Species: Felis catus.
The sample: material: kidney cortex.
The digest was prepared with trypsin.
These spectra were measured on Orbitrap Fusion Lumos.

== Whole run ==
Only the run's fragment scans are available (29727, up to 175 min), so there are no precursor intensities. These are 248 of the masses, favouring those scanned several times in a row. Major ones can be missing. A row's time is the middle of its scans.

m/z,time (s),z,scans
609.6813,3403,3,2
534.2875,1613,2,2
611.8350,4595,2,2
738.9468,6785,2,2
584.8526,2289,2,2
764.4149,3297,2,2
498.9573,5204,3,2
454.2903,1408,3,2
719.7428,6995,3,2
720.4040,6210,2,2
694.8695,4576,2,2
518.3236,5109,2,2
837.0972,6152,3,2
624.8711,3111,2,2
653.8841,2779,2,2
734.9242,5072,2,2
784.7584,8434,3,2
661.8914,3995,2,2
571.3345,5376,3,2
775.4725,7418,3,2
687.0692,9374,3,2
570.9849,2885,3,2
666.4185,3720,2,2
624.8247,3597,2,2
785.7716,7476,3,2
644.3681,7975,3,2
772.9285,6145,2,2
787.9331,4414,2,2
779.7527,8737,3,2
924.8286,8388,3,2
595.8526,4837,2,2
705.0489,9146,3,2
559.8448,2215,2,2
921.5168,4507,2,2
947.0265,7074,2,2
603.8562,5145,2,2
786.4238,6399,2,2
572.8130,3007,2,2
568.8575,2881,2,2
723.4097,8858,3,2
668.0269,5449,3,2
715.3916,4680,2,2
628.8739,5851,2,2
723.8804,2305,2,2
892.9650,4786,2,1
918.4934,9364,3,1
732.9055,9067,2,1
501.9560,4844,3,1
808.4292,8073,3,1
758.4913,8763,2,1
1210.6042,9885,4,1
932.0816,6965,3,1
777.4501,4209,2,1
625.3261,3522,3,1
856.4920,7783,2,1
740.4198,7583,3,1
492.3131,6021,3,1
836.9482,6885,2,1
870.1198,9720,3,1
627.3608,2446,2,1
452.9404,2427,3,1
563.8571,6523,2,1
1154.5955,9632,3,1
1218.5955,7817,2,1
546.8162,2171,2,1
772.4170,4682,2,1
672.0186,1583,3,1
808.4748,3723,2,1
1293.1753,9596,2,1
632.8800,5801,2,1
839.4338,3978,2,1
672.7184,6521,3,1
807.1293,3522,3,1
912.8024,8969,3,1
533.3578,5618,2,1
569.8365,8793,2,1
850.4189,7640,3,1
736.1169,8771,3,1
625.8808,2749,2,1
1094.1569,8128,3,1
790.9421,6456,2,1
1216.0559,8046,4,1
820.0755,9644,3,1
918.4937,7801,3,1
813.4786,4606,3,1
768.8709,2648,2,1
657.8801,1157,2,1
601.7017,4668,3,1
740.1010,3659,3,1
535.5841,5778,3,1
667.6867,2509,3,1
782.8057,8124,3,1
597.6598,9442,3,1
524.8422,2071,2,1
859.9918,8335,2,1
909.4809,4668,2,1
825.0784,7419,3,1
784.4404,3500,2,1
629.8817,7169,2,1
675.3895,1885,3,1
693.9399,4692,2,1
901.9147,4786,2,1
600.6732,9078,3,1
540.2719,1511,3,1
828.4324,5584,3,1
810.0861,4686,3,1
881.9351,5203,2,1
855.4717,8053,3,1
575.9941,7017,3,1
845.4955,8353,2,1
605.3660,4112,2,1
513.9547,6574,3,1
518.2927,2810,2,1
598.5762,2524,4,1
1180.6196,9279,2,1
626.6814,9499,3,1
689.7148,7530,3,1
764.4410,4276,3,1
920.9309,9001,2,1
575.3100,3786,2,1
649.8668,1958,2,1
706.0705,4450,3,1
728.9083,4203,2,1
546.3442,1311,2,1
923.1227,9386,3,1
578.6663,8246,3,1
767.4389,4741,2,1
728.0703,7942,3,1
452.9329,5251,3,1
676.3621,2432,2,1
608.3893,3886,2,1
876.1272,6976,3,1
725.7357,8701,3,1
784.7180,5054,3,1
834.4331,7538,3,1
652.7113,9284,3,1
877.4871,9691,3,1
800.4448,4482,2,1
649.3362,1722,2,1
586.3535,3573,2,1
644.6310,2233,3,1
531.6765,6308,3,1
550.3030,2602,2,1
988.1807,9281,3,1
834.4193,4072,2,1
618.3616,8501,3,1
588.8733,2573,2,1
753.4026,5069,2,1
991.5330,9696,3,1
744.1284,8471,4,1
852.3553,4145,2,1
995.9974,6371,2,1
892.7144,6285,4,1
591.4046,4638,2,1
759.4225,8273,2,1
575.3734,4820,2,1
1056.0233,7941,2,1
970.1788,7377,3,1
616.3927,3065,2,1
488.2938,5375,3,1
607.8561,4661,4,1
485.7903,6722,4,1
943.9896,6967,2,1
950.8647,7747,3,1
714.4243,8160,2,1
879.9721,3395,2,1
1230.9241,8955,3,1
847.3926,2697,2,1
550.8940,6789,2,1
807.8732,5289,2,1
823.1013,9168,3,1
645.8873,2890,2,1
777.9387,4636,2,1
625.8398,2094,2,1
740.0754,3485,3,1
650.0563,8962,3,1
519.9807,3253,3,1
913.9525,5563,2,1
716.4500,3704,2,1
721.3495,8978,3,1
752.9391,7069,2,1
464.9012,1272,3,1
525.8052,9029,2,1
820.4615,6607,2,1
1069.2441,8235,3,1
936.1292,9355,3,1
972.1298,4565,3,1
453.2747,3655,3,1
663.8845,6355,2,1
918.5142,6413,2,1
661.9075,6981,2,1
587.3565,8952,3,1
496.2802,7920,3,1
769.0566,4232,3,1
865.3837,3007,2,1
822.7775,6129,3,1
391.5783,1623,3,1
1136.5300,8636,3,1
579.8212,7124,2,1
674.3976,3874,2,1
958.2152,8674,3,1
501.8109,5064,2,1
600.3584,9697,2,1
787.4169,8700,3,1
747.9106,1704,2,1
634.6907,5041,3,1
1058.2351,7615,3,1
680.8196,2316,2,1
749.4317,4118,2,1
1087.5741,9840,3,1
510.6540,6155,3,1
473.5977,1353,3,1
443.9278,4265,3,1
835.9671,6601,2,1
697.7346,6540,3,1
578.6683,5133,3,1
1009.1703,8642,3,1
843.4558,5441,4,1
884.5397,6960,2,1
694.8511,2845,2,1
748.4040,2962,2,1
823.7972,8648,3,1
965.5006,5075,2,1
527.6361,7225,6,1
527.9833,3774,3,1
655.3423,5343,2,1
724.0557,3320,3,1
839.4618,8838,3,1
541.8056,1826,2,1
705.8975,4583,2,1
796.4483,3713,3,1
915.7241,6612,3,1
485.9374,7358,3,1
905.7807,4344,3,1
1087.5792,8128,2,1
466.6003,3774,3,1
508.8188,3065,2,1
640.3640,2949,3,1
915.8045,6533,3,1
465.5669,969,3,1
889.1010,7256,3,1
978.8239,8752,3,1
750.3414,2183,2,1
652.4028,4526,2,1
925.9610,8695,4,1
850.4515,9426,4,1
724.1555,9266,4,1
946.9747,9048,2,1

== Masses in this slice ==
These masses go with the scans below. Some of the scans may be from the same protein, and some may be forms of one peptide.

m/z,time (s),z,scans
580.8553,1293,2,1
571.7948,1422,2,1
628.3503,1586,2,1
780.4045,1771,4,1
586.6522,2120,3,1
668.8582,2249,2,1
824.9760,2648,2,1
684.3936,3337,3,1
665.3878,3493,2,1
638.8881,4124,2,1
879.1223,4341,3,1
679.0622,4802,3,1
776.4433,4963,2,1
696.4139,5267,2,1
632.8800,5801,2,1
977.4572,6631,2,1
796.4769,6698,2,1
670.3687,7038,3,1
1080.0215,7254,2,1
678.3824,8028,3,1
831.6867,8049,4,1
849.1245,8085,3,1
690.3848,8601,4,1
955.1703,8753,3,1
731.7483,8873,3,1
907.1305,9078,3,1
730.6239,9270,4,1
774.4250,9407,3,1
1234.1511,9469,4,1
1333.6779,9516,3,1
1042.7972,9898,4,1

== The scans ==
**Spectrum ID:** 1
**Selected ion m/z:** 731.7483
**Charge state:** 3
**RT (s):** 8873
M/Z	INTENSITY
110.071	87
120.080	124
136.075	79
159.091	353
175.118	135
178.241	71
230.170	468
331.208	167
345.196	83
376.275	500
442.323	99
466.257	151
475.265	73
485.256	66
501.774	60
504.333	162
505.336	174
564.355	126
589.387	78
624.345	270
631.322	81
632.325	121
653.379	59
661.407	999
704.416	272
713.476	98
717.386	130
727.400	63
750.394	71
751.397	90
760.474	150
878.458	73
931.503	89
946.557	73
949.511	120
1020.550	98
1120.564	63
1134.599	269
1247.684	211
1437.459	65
What it could be:
* [+229.1629]-VIFDTGSANLWVPSTK[+229.1629] (99%)
Interpreted peaks: 120.080 (Imm-F), 159.091 (Imm-W), 230.170 (whole tag), 331.208 (y4^2+), 376.275 (y1), 442.323 (b2), 564.355 (y3), 589.387 (b3), 661.407 (y4), 704.416 (b4), 760.474 (y5), 931.503 (b7-H2O), 946.557 (y6), 949.511 (b7), 1020.550 (b8), 1134.599 (b9), 1247.684 (b10)

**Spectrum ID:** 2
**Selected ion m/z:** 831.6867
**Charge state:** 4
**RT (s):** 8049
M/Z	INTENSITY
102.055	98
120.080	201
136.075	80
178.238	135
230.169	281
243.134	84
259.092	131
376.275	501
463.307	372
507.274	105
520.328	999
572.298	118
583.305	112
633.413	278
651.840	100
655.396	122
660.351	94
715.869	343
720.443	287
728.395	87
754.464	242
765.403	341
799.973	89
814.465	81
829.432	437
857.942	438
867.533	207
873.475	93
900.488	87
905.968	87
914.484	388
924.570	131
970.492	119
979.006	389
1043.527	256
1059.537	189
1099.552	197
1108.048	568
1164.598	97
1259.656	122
What it could be:
* [+229.1629]-SHELQLNNHQVQGLEEELEFSLGSK[+229.1629] (99%)
Interpreted peaks: 102.055 (Imm-E), 120.080 (Imm-F), 230.169 (whole tag), 243.134 (int(EL)), 259.092 (int(EE)), 376.275 (y1), 463.307 (y2), 520.328 (y3), 572.298 (b13^3+), 583.305 (b3), 633.413 (y4), 651.840 (b9^2+), 715.869 (b10^2+), 720.443 (y5), 765.403 (b11^2+), 829.432 (b12^2+), 857.942 (b13^2+), 905.968 (b14-NH3^2+), 914.484 (b14^2+), 970.492 (b15-NH3^2+), 979.006 (b15^2+), 1043.527 (b16^2+), 1108.048 (b17^2+), 1164.598 (b18^2+)

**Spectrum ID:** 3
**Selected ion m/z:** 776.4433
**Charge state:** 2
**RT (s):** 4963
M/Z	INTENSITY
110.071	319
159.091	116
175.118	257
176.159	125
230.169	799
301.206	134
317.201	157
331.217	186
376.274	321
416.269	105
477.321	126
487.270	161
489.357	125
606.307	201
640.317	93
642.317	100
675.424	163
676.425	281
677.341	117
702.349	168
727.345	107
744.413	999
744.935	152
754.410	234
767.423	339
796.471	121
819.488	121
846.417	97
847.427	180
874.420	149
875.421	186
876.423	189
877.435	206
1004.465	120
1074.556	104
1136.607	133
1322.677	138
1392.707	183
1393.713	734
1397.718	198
What it could be:
* [+229.1629]-SVSTEGSWLK[+229.1629] (99%)
Interpreted peaks: 159.091 (Imm-W), 230.169 (whole tag), 317.201 (b1), 376.274 (y1), 416.269 (b2), 489.357 (y2), 819.488 (y5), 877.435 (b7), 1136.607 (y8)

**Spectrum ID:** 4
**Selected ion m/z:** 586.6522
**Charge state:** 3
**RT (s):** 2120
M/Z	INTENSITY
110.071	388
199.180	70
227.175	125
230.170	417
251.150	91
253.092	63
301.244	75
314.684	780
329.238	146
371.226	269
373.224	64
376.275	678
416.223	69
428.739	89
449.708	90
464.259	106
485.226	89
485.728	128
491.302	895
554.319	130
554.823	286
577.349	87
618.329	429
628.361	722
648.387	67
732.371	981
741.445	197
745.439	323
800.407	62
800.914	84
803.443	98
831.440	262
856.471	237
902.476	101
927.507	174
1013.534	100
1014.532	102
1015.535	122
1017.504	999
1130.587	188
What it could be:
* [+229.1629]-VSSDNVADLHDK[+229.1629] (99%)
Interpreted peaks: 110.071 (Imm-H), 230.170 (whole tag), 251.150 (int(LH)), 253.092 (int(HD)), 301.244 (a1), 314.684 (y3^2+), 329.238 (b1), 371.226 (y4^2+), 376.275 (y1), 428.739 (y5^2+), 464.259 (y6^2+), 491.302 (y2), 618.329 (b4), 628.361 (y3), 732.371 (b5), 741.445 (y4), 803.443 (a6), 831.440 (b6), 856.471 (y5), 902.476 (b7), 927.507 (y6), 1017.504 (b8), 1130.587 (b9)

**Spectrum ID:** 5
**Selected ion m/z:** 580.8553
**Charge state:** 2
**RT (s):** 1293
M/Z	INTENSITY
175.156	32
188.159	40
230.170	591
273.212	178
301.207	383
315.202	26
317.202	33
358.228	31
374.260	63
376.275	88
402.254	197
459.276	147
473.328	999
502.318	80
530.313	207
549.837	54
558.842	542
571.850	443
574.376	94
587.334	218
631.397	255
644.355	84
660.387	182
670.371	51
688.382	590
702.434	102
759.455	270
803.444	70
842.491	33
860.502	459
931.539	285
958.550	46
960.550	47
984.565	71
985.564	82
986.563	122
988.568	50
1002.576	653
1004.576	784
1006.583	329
What it could be:
* [+229.1629]-ATGAGTPK[+229.1629] (99%)
Interpreted peaks: 230.170 (whole tag), 273.212 (a1), 301.207 (b1), 374.260 (a2), 376.275 (y1), 402.254 (b2), 459.276 (b3), 473.328 (y2), 502.318 (a4), 530.313 (b4), 571.850 (prec-H2O^2+), 574.376 (y3), 587.334 (b5), 631.397 (y4), 660.387 (a6), 670.371 (b6-H2O), 688.382 (b6), 702.434 (y5), 759.455 (y6), 842.491 (y7-H2O), 860.502 (y7)

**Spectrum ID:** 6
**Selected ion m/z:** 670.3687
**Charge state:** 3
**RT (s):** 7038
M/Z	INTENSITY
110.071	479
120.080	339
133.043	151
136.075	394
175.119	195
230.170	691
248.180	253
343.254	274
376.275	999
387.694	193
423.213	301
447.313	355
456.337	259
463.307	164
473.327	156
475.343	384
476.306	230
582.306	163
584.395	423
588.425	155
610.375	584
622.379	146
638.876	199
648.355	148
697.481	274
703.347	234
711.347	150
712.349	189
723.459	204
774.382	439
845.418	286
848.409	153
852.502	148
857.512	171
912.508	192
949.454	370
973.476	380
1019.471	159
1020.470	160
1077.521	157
What it could be:
* [+229.1629]-AEGSEAAQLAEIYAK[+229.1629] (99%)
Interpreted peaks: 136.075 (Imm-Y), 230.170 (whole tag), 376.275 (y1), 447.313 (y2), 610.375 (y3), 703.347 (b5), 723.459 (y4), 774.382 (b6), 845.418 (b7), 852.502 (y5), 973.476 (b8)

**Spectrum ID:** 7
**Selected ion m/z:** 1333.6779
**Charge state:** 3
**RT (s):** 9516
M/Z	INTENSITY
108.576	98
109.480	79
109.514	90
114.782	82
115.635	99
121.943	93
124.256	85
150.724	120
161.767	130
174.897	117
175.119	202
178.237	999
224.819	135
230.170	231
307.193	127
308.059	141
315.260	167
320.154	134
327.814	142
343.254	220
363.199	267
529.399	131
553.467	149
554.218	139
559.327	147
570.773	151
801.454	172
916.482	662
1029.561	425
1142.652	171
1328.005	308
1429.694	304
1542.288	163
What it could be:
* [+229.1629]-LSELEDLLPSRPEVPNIIGDTEEVELQEFDSTR (90%)
Interpreted peaks: 175.119 (y1), 230.170 (whole tag), 315.260 (a1), 343.254 (b1), 363.199 (y3), 559.327 (b3), 801.454 (b5), 916.482 (b6), 1029.561 (b7), 1142.652 (b8), 1328.005 (prec-NH3^3+), 1542.288 (y27^2+)

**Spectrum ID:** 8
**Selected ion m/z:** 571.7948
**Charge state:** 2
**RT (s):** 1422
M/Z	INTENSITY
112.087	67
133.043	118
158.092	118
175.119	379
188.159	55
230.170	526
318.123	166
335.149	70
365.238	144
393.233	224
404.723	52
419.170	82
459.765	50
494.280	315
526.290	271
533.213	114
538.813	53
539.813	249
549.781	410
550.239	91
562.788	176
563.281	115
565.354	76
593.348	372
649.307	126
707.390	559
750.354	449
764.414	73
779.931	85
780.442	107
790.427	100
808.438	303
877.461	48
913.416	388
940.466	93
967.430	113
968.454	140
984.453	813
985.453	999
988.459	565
What it could be:
* [+229.1629]-YGVASTC[+57.0215]R (90%)
Interpreted peaks: 112.087 (Imm-R-NH3), 133.043 (Imm-C(cam)), 158.092 (y1-NH3), 175.119 (y1), 230.170 (whole tag), 318.123 (y2-NH3), 335.149 (y2), 365.238 (a1), 393.233 (b1), 419.170 (y3-NH3), 562.788 (prec-H2O^2+), 563.281 (prec-NH3^2+), 707.390 (b5), 750.354 (y7), 780.442 (a6), 790.427 (b6-H2O), 808.438 (b6)

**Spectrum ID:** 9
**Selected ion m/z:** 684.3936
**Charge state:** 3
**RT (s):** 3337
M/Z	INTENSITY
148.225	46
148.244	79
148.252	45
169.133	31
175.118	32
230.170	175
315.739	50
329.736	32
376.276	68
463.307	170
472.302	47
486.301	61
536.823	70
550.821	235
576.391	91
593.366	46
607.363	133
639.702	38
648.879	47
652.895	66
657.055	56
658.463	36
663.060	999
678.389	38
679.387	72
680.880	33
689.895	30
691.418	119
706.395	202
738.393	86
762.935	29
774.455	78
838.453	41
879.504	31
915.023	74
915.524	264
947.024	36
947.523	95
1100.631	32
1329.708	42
What it could be:
* [+229.1629]-AK[+229.1629]PSEELM[+15.9949]DISK[+229.1629] (99%)
Interpreted peaks: 230.170 (whole tag), 329.736 (b2^2+), 376.276 (y1), 463.307 (y2), 486.301 (b5^2+), 550.821 (b6^2+), 576.391 (y3), 607.363 (b7^2+), 658.463 (b2), 663.060 (prec-CH4SO^3+), 678.389 (prec-H2O^3+), 680.880 (b8^2+), 691.418 (y4), 738.393 (b9^2+), 774.455 (y5-CH4SO), 838.453 (y5), 1100.631 (b6), 1329.708 (y10-CH4SO)

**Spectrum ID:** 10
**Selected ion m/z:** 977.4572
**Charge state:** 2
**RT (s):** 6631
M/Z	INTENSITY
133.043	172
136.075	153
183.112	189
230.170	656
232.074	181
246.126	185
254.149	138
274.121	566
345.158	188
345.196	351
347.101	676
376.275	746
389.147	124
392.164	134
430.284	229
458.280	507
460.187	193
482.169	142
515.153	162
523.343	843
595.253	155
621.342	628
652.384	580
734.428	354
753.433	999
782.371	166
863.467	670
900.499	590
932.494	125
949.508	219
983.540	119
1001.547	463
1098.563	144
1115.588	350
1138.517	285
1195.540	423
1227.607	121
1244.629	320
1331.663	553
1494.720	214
What it could be:
* LC[+57.0215]ADYSENTFTEFK[+229.1629] (99%)
Interpreted peaks: 133.043 (Imm-C(cam)), 136.075 (Imm-Y), 230.170 (whole tag), 232.074 (int(C[+57.0215]A)), 246.126 (a2), 274.121 (b2), 345.158 (b3), 347.101 (int(C[+57.0215]AD)), 376.275 (y1), 460.187 (b4), 523.343 (y2), 652.384 (y3), 753.433 (y4), 900.499 (y5), 983.540 (y6-H2O), 1001.547 (y6), 1098.563 (y7-NH3), 1115.588 (y7), 1227.607 (y8-NH3), 1244.629 (y8), 1331.663 (y9), 1494.720 (y10)

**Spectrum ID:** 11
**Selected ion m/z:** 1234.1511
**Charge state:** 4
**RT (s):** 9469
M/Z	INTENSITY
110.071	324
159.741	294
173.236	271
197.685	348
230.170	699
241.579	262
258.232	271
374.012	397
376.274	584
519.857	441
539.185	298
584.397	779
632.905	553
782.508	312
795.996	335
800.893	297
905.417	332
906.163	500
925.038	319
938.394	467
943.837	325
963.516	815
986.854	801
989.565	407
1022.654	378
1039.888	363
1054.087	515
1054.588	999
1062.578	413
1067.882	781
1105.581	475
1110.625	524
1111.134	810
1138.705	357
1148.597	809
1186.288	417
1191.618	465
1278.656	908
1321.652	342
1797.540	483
What it could be:
* [+229.1629]-VAALPK[+229.1629]PEVVQEEEEIIHEDNEWGIELVSEVSEEELK[+229.1629] picked at isotope +1 (85%)
* something unlisted (15%)
Interpreted peaks: 110.071 (Imm-H), 230.170 (whole tag), 376.274 (y1), 519.857 (b6^2+), 584.397 (b4), 632.905 (b8^2+), 795.996 (b11^2+), 925.038 (b13^2+), 963.516 (y6), 989.565 (b14^2+), 1054.087 (b15^2+), 1054.588 (b15^2+ M+1), 1062.578 (y7), 1110.625 (b16^2+), 1111.134 (b16^2+ M+1), 1191.618 (y8), 1278.656 (y9)

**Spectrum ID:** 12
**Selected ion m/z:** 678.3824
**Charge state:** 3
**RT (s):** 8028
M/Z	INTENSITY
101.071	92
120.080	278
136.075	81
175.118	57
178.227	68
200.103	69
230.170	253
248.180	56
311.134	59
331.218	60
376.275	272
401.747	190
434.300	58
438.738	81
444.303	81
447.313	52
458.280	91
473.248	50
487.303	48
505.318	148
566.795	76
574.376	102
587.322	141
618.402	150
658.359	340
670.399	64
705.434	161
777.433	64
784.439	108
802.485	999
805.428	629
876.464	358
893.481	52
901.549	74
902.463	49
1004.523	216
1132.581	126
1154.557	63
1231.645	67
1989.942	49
What it could be:
* [+229.1629]-LDEAFAQQVPSLEK[+229.1629] (99%)
Interpreted peaks: 101.071 (Imm-Q), 120.080 (Imm-F), 200.103 (int(AQ)), 230.170 (whole tag), 376.275 (y1), 401.747 (y5^2+), 458.280 (b2), 487.303 (y2-H2O), 505.318 (y2), 587.322 (b3), 618.402 (y3), 658.359 (b4), 705.434 (y4), 777.433 (a5), 802.485 (y5), 805.428 (b5), 876.464 (b6), 901.549 (y6), 1004.523 (b7), 1132.581 (b8), 1231.645 (b9)

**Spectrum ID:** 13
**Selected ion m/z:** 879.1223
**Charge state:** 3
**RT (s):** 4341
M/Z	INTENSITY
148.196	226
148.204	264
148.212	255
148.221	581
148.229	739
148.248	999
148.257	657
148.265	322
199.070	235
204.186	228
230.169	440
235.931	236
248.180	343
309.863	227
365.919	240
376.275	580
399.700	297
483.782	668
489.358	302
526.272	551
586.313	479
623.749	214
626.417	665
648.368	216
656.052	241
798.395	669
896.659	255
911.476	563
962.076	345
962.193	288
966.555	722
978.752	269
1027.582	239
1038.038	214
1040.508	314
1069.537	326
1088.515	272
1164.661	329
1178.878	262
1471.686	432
What it could be:
* [+229.1629]-NQNPDLTGLC[+57.0215]EPTPQDHIK[+229.1629] (99%)
Interpreted peaks: 230.169 (whole tag), 376.275 (y1), 483.782 (y6^2+), 489.358 (y2), 586.313 (b3), 626.417 (y3), 798.395 (b5), 911.476 (b6), 966.555 (y6), 1069.537 (b8), 1164.661 (y8)

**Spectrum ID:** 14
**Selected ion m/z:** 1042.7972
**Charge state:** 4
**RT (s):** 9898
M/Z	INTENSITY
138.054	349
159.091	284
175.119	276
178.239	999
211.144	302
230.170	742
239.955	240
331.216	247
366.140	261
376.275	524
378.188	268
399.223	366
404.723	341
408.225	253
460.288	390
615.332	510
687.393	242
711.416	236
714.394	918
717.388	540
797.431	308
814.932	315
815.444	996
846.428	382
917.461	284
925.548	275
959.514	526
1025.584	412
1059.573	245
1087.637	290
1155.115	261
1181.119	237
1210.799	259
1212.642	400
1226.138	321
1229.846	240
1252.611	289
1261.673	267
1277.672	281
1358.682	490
What it could be:
* [+229.1629]-DAQAVTPIADQLYEDFSK[+229.1629]PFTWQVLEGAEATLR (90%)
Interpreted peaks: 159.091 (Imm-W), 175.119 (y1), 211.144 (int(PI)), 230.170 (whole tag), 399.223 (int(VLEG)), 460.288 (y4), 615.332 (b4), 714.394 (b5), 717.388 (y7), 797.431 (b6-H2O), 815.444 (b6), 846.428 (y8), 959.514 (y9), 1025.584 (b8), 1155.115 (y18^2+), 1212.642 (y19^2+), 1226.138 (b18^2+), 1358.682 (y21^2+)

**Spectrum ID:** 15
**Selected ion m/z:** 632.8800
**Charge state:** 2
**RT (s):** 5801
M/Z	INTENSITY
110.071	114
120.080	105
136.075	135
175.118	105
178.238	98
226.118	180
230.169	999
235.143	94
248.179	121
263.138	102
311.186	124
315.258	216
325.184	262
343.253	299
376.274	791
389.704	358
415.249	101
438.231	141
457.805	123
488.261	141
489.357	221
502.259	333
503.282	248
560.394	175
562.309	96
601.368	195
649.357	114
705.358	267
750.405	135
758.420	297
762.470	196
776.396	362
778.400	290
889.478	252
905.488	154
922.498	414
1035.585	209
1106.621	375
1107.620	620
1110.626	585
What it could be:
* [+229.1629]-LC[+57.0215]MAALK[+229.1629] (98%)
Interpreted peaks: 230.169 (whole tag), 315.258 (a1), 343.253 (b1), 376.274 (y1), 489.357 (y2), 503.282 (b2), 560.394 (y3), 705.358 (b4), 762.470 (y5), 776.396 (b5), 889.478 (b6), 922.498 (y6)

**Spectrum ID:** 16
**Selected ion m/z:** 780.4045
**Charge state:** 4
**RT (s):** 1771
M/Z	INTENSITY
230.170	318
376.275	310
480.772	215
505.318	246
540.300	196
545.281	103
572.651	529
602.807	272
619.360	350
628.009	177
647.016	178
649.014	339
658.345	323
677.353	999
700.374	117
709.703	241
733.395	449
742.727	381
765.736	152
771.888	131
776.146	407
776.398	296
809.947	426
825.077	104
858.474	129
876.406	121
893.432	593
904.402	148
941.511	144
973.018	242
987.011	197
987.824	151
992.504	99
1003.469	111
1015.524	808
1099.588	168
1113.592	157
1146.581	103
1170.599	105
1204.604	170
What it could be:
* [+229.1629]-K[+229.1629]EEDEDK[+229.1629]GPPC[+57.0215]GPVNC[+57.0215]NEK[+229.1629] (99%)
Interpreted peaks: 230.170 (whole tag), 376.275 (y1), 480.772 (b4^2+), 505.318 (y2), 540.300 (b8^3+), 545.281 (y7^2+), 572.651 (b9^3+), 602.807 (b6^2+), 619.360 (y3), 658.345 (b11^3+), 677.353 (b12^3+), 709.703 (b13^3+), 742.727 (b14^3+), 776.146 (prec-NH3^4+), 776.398 (prec-NH3^4+ M+1), 809.947 (b8^2+), 858.474 (b9^2+), 876.406 (y5-NH3), 893.432 (y5), 987.011 (b11^2+), 992.504 (y6), 1015.524 (b12^2+), 1113.592 (b14^2+), 1146.581 (y8), 1170.599 (b15^2+), 1204.604 (b6)

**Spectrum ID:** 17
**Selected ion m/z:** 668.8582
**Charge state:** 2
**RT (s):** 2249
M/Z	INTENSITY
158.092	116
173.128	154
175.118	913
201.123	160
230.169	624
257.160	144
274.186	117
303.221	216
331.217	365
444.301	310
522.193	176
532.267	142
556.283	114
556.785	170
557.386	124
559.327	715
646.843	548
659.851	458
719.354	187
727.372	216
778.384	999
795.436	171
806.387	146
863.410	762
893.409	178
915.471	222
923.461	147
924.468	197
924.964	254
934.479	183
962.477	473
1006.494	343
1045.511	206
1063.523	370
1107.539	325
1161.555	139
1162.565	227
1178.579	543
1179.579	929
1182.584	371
What it could be:
* [+229.1629]-TLDC[+57.0215]SGVTVR (99%)
Interpreted peaks: 158.092 (y1-NH3), 173.128 (int(VT-CO)), 175.118 (y1), 201.123 (int(VT)), 230.169 (whole tag), 257.160 (y2-NH3), 274.186 (y2), 303.221 (a1), 331.217 (b1), 444.301 (b2), 559.327 (b3), 659.851 (prec-H2O^2+), 719.354 (b4), 778.384 (y7), 806.387 (b5), 863.410 (b6), 893.409 (y8), 934.479 (a7), 962.477 (b7), 1006.494 (y9), 1045.511 (b8-H2O), 1063.523 (b8)

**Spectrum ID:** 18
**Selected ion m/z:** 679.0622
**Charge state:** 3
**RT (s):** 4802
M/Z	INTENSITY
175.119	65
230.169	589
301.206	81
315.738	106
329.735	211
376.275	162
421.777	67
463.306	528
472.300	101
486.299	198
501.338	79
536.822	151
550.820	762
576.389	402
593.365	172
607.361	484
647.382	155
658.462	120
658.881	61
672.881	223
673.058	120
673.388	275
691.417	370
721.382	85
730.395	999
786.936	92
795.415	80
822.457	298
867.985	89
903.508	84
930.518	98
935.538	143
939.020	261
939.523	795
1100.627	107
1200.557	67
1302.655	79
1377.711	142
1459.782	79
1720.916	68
Against scan 9, the neutral mass is about 15.99 Da lighter. The peaks in common include scan 9's b5^2+, b6, b6^2+, b7^2+, y1, y2, y3 and y4. Shifted by that mass, divided by the ion's charge: that scan's b8^2+ to 672.881, b9^2+ to 730.395, y5 to 822.457.
What it could be:
* [+229.1629]-AK[+229.1629]PSEELMDISK[+229.1629] (99%)
Interpreted peaks: 230.169 (whole tag), 301.206 (b1), 329.735 (b2^2+), 376.275 (y1), 421.777 (b4^2+), 463.306 (y2), 486.299 (b5^2+), 550.820 (b6^2+), 576.389 (y3), 607.361 (b7^2+), 658.462 (b2), 672.881 (b8^2+), 673.058 (prec-H2O^3+), 673.388 (prec-NH3^3+), 691.417 (y4), 730.395 (b9^2+), 786.936 (b10^2+), 822.457 (y5), 867.985 (y11^2+), 935.538 (y6), 1100.627 (b6), 1377.711 (y10), 1459.782 (b9)

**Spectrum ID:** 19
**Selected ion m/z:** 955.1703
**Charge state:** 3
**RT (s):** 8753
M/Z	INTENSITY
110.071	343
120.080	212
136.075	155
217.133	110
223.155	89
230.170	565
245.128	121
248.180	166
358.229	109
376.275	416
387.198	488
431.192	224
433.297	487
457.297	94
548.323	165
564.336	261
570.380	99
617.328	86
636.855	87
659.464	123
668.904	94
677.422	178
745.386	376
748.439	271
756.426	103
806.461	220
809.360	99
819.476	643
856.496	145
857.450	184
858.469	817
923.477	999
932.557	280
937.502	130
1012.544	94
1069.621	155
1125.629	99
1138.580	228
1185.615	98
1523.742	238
What it could be:
* [+229.1629]-QVC[+57.0215]QLPGLFC[+57.0215]YAQHIASIDGK[+229.1629] (99%)
Interpreted peaks: 110.071 (Imm-H), 120.080 (Imm-F), 136.075 (Imm-Y), 230.170 (whole tag), 358.229 (b1), 376.275 (y1), 433.297 (y2), 457.297 (b2), 548.323 (y3), 617.328 (b3), 745.386 (b4), 748.439 (y5), 819.476 (y6), 858.469 (b5), 932.557 (y7), 1012.544 (b7), 1069.621 (y8), 1125.629 (b8)

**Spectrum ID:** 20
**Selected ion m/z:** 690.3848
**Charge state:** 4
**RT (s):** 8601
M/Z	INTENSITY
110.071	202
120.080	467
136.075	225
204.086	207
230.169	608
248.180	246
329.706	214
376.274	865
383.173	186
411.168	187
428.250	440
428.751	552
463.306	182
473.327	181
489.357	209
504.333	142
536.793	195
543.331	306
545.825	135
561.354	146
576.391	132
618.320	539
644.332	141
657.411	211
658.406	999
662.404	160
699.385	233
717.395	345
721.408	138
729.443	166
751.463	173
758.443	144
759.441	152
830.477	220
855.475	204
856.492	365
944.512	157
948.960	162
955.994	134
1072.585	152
What it could be:
* [+229.1629]-AVTESINQLITLC[+57.0215]TQQAPGQK[+229.1629] (90%)
Interpreted peaks: 230.169 (whole tag), 329.706 (y4^2+), 376.274 (y1), 473.327 (a3), 504.333 (y2), 561.354 (y3), 658.406 (y4), 699.385 (b5-H2O), 717.395 (b5), 729.443 (y5), 830.477 (b6), 1072.585 (b8)

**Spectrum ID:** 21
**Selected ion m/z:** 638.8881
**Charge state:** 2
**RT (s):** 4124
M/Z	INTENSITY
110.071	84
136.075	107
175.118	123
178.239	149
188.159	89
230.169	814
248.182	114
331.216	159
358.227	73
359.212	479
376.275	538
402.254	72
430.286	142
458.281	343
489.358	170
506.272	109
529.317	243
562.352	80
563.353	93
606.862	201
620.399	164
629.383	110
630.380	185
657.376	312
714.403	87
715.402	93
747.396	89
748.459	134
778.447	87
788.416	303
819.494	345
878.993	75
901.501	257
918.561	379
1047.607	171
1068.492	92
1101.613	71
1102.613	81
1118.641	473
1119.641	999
What it could be:
* [+229.1629]-EVAQMLK[+229.1629] (99%)
Interpreted peaks: 230.169 (whole tag), 331.216 (a1), 359.212 (b1), 376.275 (y1), 430.286 (a2), 458.281 (b2), 489.358 (y2), 529.317 (b3), 620.399 (y3), 629.383 (a4), 630.380 (prec-NH3^2+), 657.376 (b4), 748.459 (y4), 788.416 (b5), 819.494 (y5), 901.501 (b6), 918.561 (y6)

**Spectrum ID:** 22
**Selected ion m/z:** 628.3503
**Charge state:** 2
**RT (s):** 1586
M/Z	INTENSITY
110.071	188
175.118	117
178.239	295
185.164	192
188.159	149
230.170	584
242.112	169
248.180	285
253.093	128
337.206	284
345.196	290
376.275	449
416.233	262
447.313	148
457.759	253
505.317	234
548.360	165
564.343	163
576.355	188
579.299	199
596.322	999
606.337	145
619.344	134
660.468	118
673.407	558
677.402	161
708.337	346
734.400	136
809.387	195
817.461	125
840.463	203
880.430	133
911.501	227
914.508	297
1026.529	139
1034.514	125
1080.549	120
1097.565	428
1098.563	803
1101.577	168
What it could be:
* [+229.1629]-DAYETAK[+229.1629] (99%)
Interpreted peaks: 230.170 (whole tag), 345.196 (b1), 376.275 (y1), 416.233 (b2), 447.313 (y2), 548.360 (y3), 579.299 (b3), 619.344 (prec-H2O^2+), 677.402 (y4), 708.337 (b4), 809.387 (b5), 840.463 (y5), 880.430 (b6), 911.501 (y6)

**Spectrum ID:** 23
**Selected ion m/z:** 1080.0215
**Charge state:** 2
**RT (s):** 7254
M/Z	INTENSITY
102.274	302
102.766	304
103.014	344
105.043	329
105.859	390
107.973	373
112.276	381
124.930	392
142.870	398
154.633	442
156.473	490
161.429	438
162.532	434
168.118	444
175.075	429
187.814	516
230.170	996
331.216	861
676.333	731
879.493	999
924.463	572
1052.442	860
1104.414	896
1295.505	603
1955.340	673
What it could be:
* [+229.1629]-TTEDSC[+57.0215]ELDLVYVTER (90%)
Interpreted peaks: 230.170 (whole tag), 331.216 (b1), 676.333 (b4), 879.493 (y7), 1052.442 (b7)

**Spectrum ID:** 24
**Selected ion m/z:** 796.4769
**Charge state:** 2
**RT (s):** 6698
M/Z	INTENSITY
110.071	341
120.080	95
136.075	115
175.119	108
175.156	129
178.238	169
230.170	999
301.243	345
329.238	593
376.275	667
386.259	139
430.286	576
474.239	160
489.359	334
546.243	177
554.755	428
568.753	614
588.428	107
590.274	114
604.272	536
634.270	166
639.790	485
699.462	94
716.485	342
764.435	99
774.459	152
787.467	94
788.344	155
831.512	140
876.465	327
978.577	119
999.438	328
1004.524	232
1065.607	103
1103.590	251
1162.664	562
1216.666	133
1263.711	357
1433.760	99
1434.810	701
What it could be:
* [+229.1629]-VTPSFDQVIK[+229.1629] (99%)
Interpreted peaks: 120.080 (Imm-F), 230.170 (whole tag), 301.243 (a1), 329.238 (b1), 376.275 (y1), 430.286 (b2), 489.359 (y2), 588.428 (y3), 699.462 (y4-NH3), 716.485 (y4), 787.467 (prec-H2O^2+), 831.512 (y5), 876.465 (b6), 978.577 (y6), 1004.524 (b7), 1065.607 (y7), 1103.590 (b8), 1162.664 (y8), 1216.666 (b9), 1263.711 (y9)

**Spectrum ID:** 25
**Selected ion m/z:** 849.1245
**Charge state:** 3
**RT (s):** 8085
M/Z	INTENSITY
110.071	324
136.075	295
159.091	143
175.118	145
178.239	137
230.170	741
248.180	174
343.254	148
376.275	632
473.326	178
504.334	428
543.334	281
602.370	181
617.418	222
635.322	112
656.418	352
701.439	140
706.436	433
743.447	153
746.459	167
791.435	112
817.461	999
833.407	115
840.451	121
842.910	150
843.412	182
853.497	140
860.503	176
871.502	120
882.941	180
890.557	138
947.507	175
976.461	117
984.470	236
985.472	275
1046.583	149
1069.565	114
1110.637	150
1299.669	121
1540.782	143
What it could be:
* [+229.1629]-LEALSQGQENLSWNEIQK[+229.1629] (99%)
Interpreted peaks: 159.091 (Imm-W), 230.170 (whole tag), 343.254 (b1), 376.275 (y1), 504.334 (y2), 543.334 (b3), 617.418 (y3), 656.418 (b4), 743.447 (b5), 746.459 (y4), 853.497 (b6-H2O), 860.503 (y5), 871.502 (b6), 1046.583 (y6), 1299.669 (b10)

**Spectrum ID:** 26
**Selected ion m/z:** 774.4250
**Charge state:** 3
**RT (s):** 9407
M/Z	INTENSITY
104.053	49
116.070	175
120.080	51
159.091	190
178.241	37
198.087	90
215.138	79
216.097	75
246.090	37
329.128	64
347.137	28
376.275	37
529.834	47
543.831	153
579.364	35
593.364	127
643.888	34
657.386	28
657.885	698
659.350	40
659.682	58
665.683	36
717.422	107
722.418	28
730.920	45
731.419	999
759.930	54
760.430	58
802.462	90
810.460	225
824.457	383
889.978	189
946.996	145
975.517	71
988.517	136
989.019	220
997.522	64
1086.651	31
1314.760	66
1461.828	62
What it could be:
* [+229.1629]-LK[+229.1629]EQEVEFWMNTIVP (99%)
Interpreted peaks: 104.053 (Imm-M), 116.070 (y1), 120.080 (Imm-F), 159.091 (Imm-W), 198.087 (int(NT-H2O)), 215.138 (y2), 216.097 (int(NT)), 246.090 (int(MN)), 329.128 (int(MNT-H2O)), 347.137 (int(MNT)), 543.831 (b5^2+), 593.364 (b6^2+), 657.885 (b7^2+), 722.418 (b8-H2O^2+), 731.419 (b8^2+), 824.457 (b9^2+), 889.978 (b10^2+), 946.996 (b11^2+), 988.517 (b12-H2O^2+), 989.019 (b12-H2O^2+ M+1), 997.522 (b12^2+), 1086.651 (b5), 1314.760 (b7), 1461.828 (b8)

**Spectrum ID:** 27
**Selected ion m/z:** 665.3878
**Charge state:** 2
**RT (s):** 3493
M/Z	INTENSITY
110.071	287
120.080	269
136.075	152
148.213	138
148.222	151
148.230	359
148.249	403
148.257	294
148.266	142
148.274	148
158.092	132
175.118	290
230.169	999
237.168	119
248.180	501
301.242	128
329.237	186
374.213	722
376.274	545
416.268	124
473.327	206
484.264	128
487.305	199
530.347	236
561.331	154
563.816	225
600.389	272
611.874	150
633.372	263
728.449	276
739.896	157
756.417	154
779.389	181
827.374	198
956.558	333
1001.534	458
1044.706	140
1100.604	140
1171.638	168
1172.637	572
What it could be:
* [+229.1629]-VSAIQIDGAAR (99%)
Interpreted peaks: 158.092 (y1-NH3), 175.118 (y1), 230.169 (whole tag), 301.242 (a1), 329.237 (b1), 374.213 (y4), 416.268 (b2), 487.305 (b3), 600.389 (b4), 728.449 (b5), 956.558 (b7), 1001.534 (y10)

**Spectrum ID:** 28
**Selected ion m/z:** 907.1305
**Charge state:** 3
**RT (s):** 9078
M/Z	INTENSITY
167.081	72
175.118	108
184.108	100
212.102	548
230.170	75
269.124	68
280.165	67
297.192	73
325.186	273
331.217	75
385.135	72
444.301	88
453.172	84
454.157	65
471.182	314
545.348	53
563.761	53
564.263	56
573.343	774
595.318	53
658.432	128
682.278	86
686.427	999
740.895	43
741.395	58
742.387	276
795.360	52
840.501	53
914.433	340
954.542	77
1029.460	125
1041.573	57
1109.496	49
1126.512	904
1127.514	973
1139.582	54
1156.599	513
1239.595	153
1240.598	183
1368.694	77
What it could be:
* [+229.1629]-TLEIPGNSDPNIIPDGDFSSFVR (99%)
Interpreted peaks: 175.118 (y1), 184.108 (int(PN-CO)), 212.102 (int(PN)), 230.170 (whole tag), 269.124 (int(PGN)), 325.186 (int(PNI)), 331.217 (b1), 385.135 (int(PDGD)), 444.301 (b2), 471.182 (int(PGNSD)), 545.348 (a3), 563.761 (y10^2+), 564.263 (y10^2+ M+1), 573.343 (b3), 595.318 (y5), 658.432 (a4), 686.427 (b4), 742.387 (y6), 840.501 (b6), 914.433 (y8), 954.542 (b7), 1029.460 (y9), 1041.573 (b8), 1109.496 (y10-NH3), 1126.512 (y10), 1127.514 (y10 M+1), 1139.582 (b9-NH3), 1156.599 (b9), 1239.595 (y11), 1240.598 (y11 M+1)

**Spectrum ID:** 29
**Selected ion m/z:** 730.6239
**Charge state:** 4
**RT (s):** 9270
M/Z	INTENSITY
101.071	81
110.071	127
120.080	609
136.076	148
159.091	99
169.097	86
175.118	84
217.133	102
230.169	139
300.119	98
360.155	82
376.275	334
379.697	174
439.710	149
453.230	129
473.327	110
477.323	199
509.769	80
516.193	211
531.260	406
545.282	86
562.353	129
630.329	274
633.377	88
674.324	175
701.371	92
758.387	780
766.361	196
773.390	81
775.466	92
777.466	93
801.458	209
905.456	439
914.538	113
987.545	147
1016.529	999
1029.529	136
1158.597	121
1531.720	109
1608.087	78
What it could be:
* [+229.1629]-DADVQFLASVLPSDTDPAFFEHLR (90%)
Interpreted peaks: 101.071 (Imm-Q), 110.071 (Imm-H), 120.080 (Imm-F), 169.097 (int(PA)), 175.118 (y1), 230.169 (whole tag), 300.119 (int(PSD)), 516.193 (int(PSDTD)), 531.260 (b3), 630.329 (b4), 674.324 (y11^2+), 701.371 (y5), 758.387 (b5), 766.361 (y13^2+), 905.456 (b6), 1016.529 (y8), 1158.597 (b9-H2O), 1531.720 (y13)

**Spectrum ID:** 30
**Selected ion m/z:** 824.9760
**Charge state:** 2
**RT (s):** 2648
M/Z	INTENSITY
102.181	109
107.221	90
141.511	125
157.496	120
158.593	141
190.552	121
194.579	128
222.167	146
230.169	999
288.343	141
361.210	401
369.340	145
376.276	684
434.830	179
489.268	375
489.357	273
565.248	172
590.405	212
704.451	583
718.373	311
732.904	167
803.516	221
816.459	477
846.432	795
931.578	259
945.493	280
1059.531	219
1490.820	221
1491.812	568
What it could be:
* [+229.1629]-MQTQQVNTLK[+229.1629] (99%)
Interpreted peaks: 230.169 (whole tag), 361.210 (b1), 376.276 (y1), 489.268 (b2), 489.357 (y2), 590.405 (y3), 704.451 (y4), 718.373 (b4), 803.516 (y5), 816.459 (prec-NH3^2+), 846.432 (b5), 931.578 (y6), 945.493 (b6), 1059.531 (b7)

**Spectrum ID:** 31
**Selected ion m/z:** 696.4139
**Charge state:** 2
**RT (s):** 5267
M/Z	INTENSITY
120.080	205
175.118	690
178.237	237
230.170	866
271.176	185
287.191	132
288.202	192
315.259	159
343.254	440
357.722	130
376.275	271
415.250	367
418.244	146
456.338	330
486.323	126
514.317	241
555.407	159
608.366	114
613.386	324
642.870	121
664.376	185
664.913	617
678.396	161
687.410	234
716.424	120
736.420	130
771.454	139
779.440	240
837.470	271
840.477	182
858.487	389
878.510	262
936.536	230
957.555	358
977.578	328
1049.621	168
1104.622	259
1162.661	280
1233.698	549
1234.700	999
What it could be:
* [+229.1629]-GQVVTGSVFLR (99%)
Interpreted peaks: 120.080 (Imm-F), 175.118 (y1), 230.170 (whole tag), 271.176 (y2-NH3), 287.191 (b1), 288.202 (y2), 415.250 (b2), 418.244 (y3-NH3), 486.323 (a3), 514.317 (b3), 613.386 (b4), 678.396 (y6), 687.410 (prec-H2O^2+), 771.454 (b6), 779.440 (y7), 840.477 (b7-H2O), 858.487 (b7), 878.510 (y8), 957.555 (b8), 977.578 (y9), 1104.622 (b9)

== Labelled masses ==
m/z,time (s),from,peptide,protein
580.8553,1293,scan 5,[+229.1629]-ATGAGTPK[+229.1629],a variant or close relative of H1-4
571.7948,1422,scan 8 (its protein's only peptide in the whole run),[+229.1629]-YGVASTC[+57.0215]R,CENPB (rests on one peptide)
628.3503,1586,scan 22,[+229.1629]-DAYETAK[+229.1629],PDK3
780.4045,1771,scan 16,[+229.1629]-K[+229.1629]EEDEDK[+229.1629]GPPC[+57.0215]GPVNC[+57.0215]NEK[+229.1629],PSME1
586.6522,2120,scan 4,[+229.1629]-VSSDNVADLHDK[+229.1629],PSMB5
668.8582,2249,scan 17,[+229.1629]-TLDC[+57.0215]SGVTVR,NAPRT
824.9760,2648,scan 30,[+229.1629]-MQTQQVNTLK[+229.1629],ROCK2
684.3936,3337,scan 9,[+229.1629]-AK[+229.1629]PSEELM[+15.9949]DISK[+229.1629],CES5A
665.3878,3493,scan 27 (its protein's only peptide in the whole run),[+229.1629]-VSAIQIDGAAR,TOR1AIP2 (rests on one peptide)
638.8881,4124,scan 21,[+229.1629]-EVAQMLK[+229.1629],TNS1
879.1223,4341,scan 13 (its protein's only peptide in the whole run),[+229.1629]-NQNPDLTGLC[+57.0215]EPTPQDHIK[+229.1629],CBL (rests on one peptide)
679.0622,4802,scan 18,[+229.1629]-AK[+229.1629]PSEELMDISK[+229.1629],CES5A
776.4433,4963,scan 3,[+229.1629]-SVSTEGSWLK[+229.1629],IQGAP2
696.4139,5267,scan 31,[+229.1629]-GQVVTGSVFLR,C4a anaphylatoxin (A0ABI7YU38)
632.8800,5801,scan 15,[+229.1629]-LC[+57.0215]MAALK[+229.1629],Vitamin D-binding protein (A0ABI7XRM3)
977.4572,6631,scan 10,LC[+57.0215]ADYSENTFTEFK[+229.1629],Vitamin D-binding protein (A0ABI7XRM3)
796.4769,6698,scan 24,[+229.1629]-VTPSFDQVIK[+229.1629],MTCH2
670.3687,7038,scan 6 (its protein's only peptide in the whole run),[+229.1629]-AEGSEAAQLAEIYAK[+229.1629],ABCF3 (rests on one peptide)
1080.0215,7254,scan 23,[+229.1629]-TTEDSC[+57.0215]ELDLVYVTER,TNS1
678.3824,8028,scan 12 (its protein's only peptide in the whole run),[+229.1629]-LDEAFAQQVPSLEK[+229.1629],DNASE2 (rests on one peptide)
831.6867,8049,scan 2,[+229.1629]-SHELQLNNHQVQGLEEELEFSLGSK[+229.1629],C4a anaphylatoxin (A0ABI7YU38)
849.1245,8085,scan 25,[+229.1629]-LEALSQGQENLSWNEIQK[+229.1629],IQGAP2
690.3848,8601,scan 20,[+229.1629]-AVTESINQLITLC[+57.0215]TQQAPGQK[+229.1629],TLN2
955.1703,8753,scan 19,[+229.1629]-QVC[+57.0215]QLPGLFC[+57.0215]YAQHIASIDGK[+229.1629],MTCH2
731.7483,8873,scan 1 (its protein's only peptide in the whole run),[+229.1629]-VIFDTGSANLWVPSTK[+229.1629],REN (rests on one peptide)
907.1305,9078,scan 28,[+229.1629]-TLEIPGNSDPNIIPDGDFSSFVR,C4a anaphylatoxin (A0ABI7YU38)
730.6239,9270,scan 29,[+229.1629]-DADVQFLASVLPSDTDPAFFEHLR,NAPRT
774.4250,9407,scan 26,[+229.1629]-LK[+229.1629]EQEVEFWMNTIVP,CES5A
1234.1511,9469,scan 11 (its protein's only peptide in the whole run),[+229.1629]-VAALPK[+229.1629]PEVVQEEEEIIHEDNEWGIELVSEVSEEELK[+229.1629] picked at isotope +1,UBA5 (rests on one peptide)
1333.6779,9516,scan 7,[+229.1629]-LSELEDLLPSRPEVPNIIGDTEEVELQEFDSTR,DNAJA2
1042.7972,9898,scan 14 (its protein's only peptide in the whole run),[+229.1629]-DAQAVTPIADQLYEDFSK[+229.1629]PFTWQVLEGAEATLR,HDHD3 (rests on one peptide)

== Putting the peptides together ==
- Scans 2, 28 and 31: 3 peptides of C4a anaphylatoxin (A0ABI7YU38). These scans cover residues 154-164, 1061-1083 and 1445-1469 of its 1848 residues.
- Scans 3 and 25: 2 peptides of IQ motif containing GTPase activating protein 2 (IQGAP2, A0ABI7Z515). These scans cover residues 469-486 and 641-650 of its 1623 residues.
- Scans 9, 18 and 26: 2 peptides of Carboxylesterase 5A (CES5A, Q8I034). These scans cover residues 295-306 and 531-545 of its 545 residues.
- Scans 10 and 15: 2 peptides of Vitamin D-binding protein (GC, A0ABI7XRM3). These scans cover residues 121-127 and 406-419 of its 474 residues.
- Scans 17 and 29: 2 peptides of Nicotinate phosphoribosyltransferase (NAPRT, A0ABI7VUL0). These scans cover residues 74-107 of its 538 residues.
- Scans 19 and 24: 2 peptides of Mitochondrial carrier 2 (MTCH2, A0ABI7YAP6). These scans cover residues 47-67 and 113-122 of its 303 residues.
- Scans 21 and 23: 2 peptides of Tensin 1 (TNS1, A0ABI7Y9K7). These scans cover residues 152-167 and 188-194 of its 1901 residues.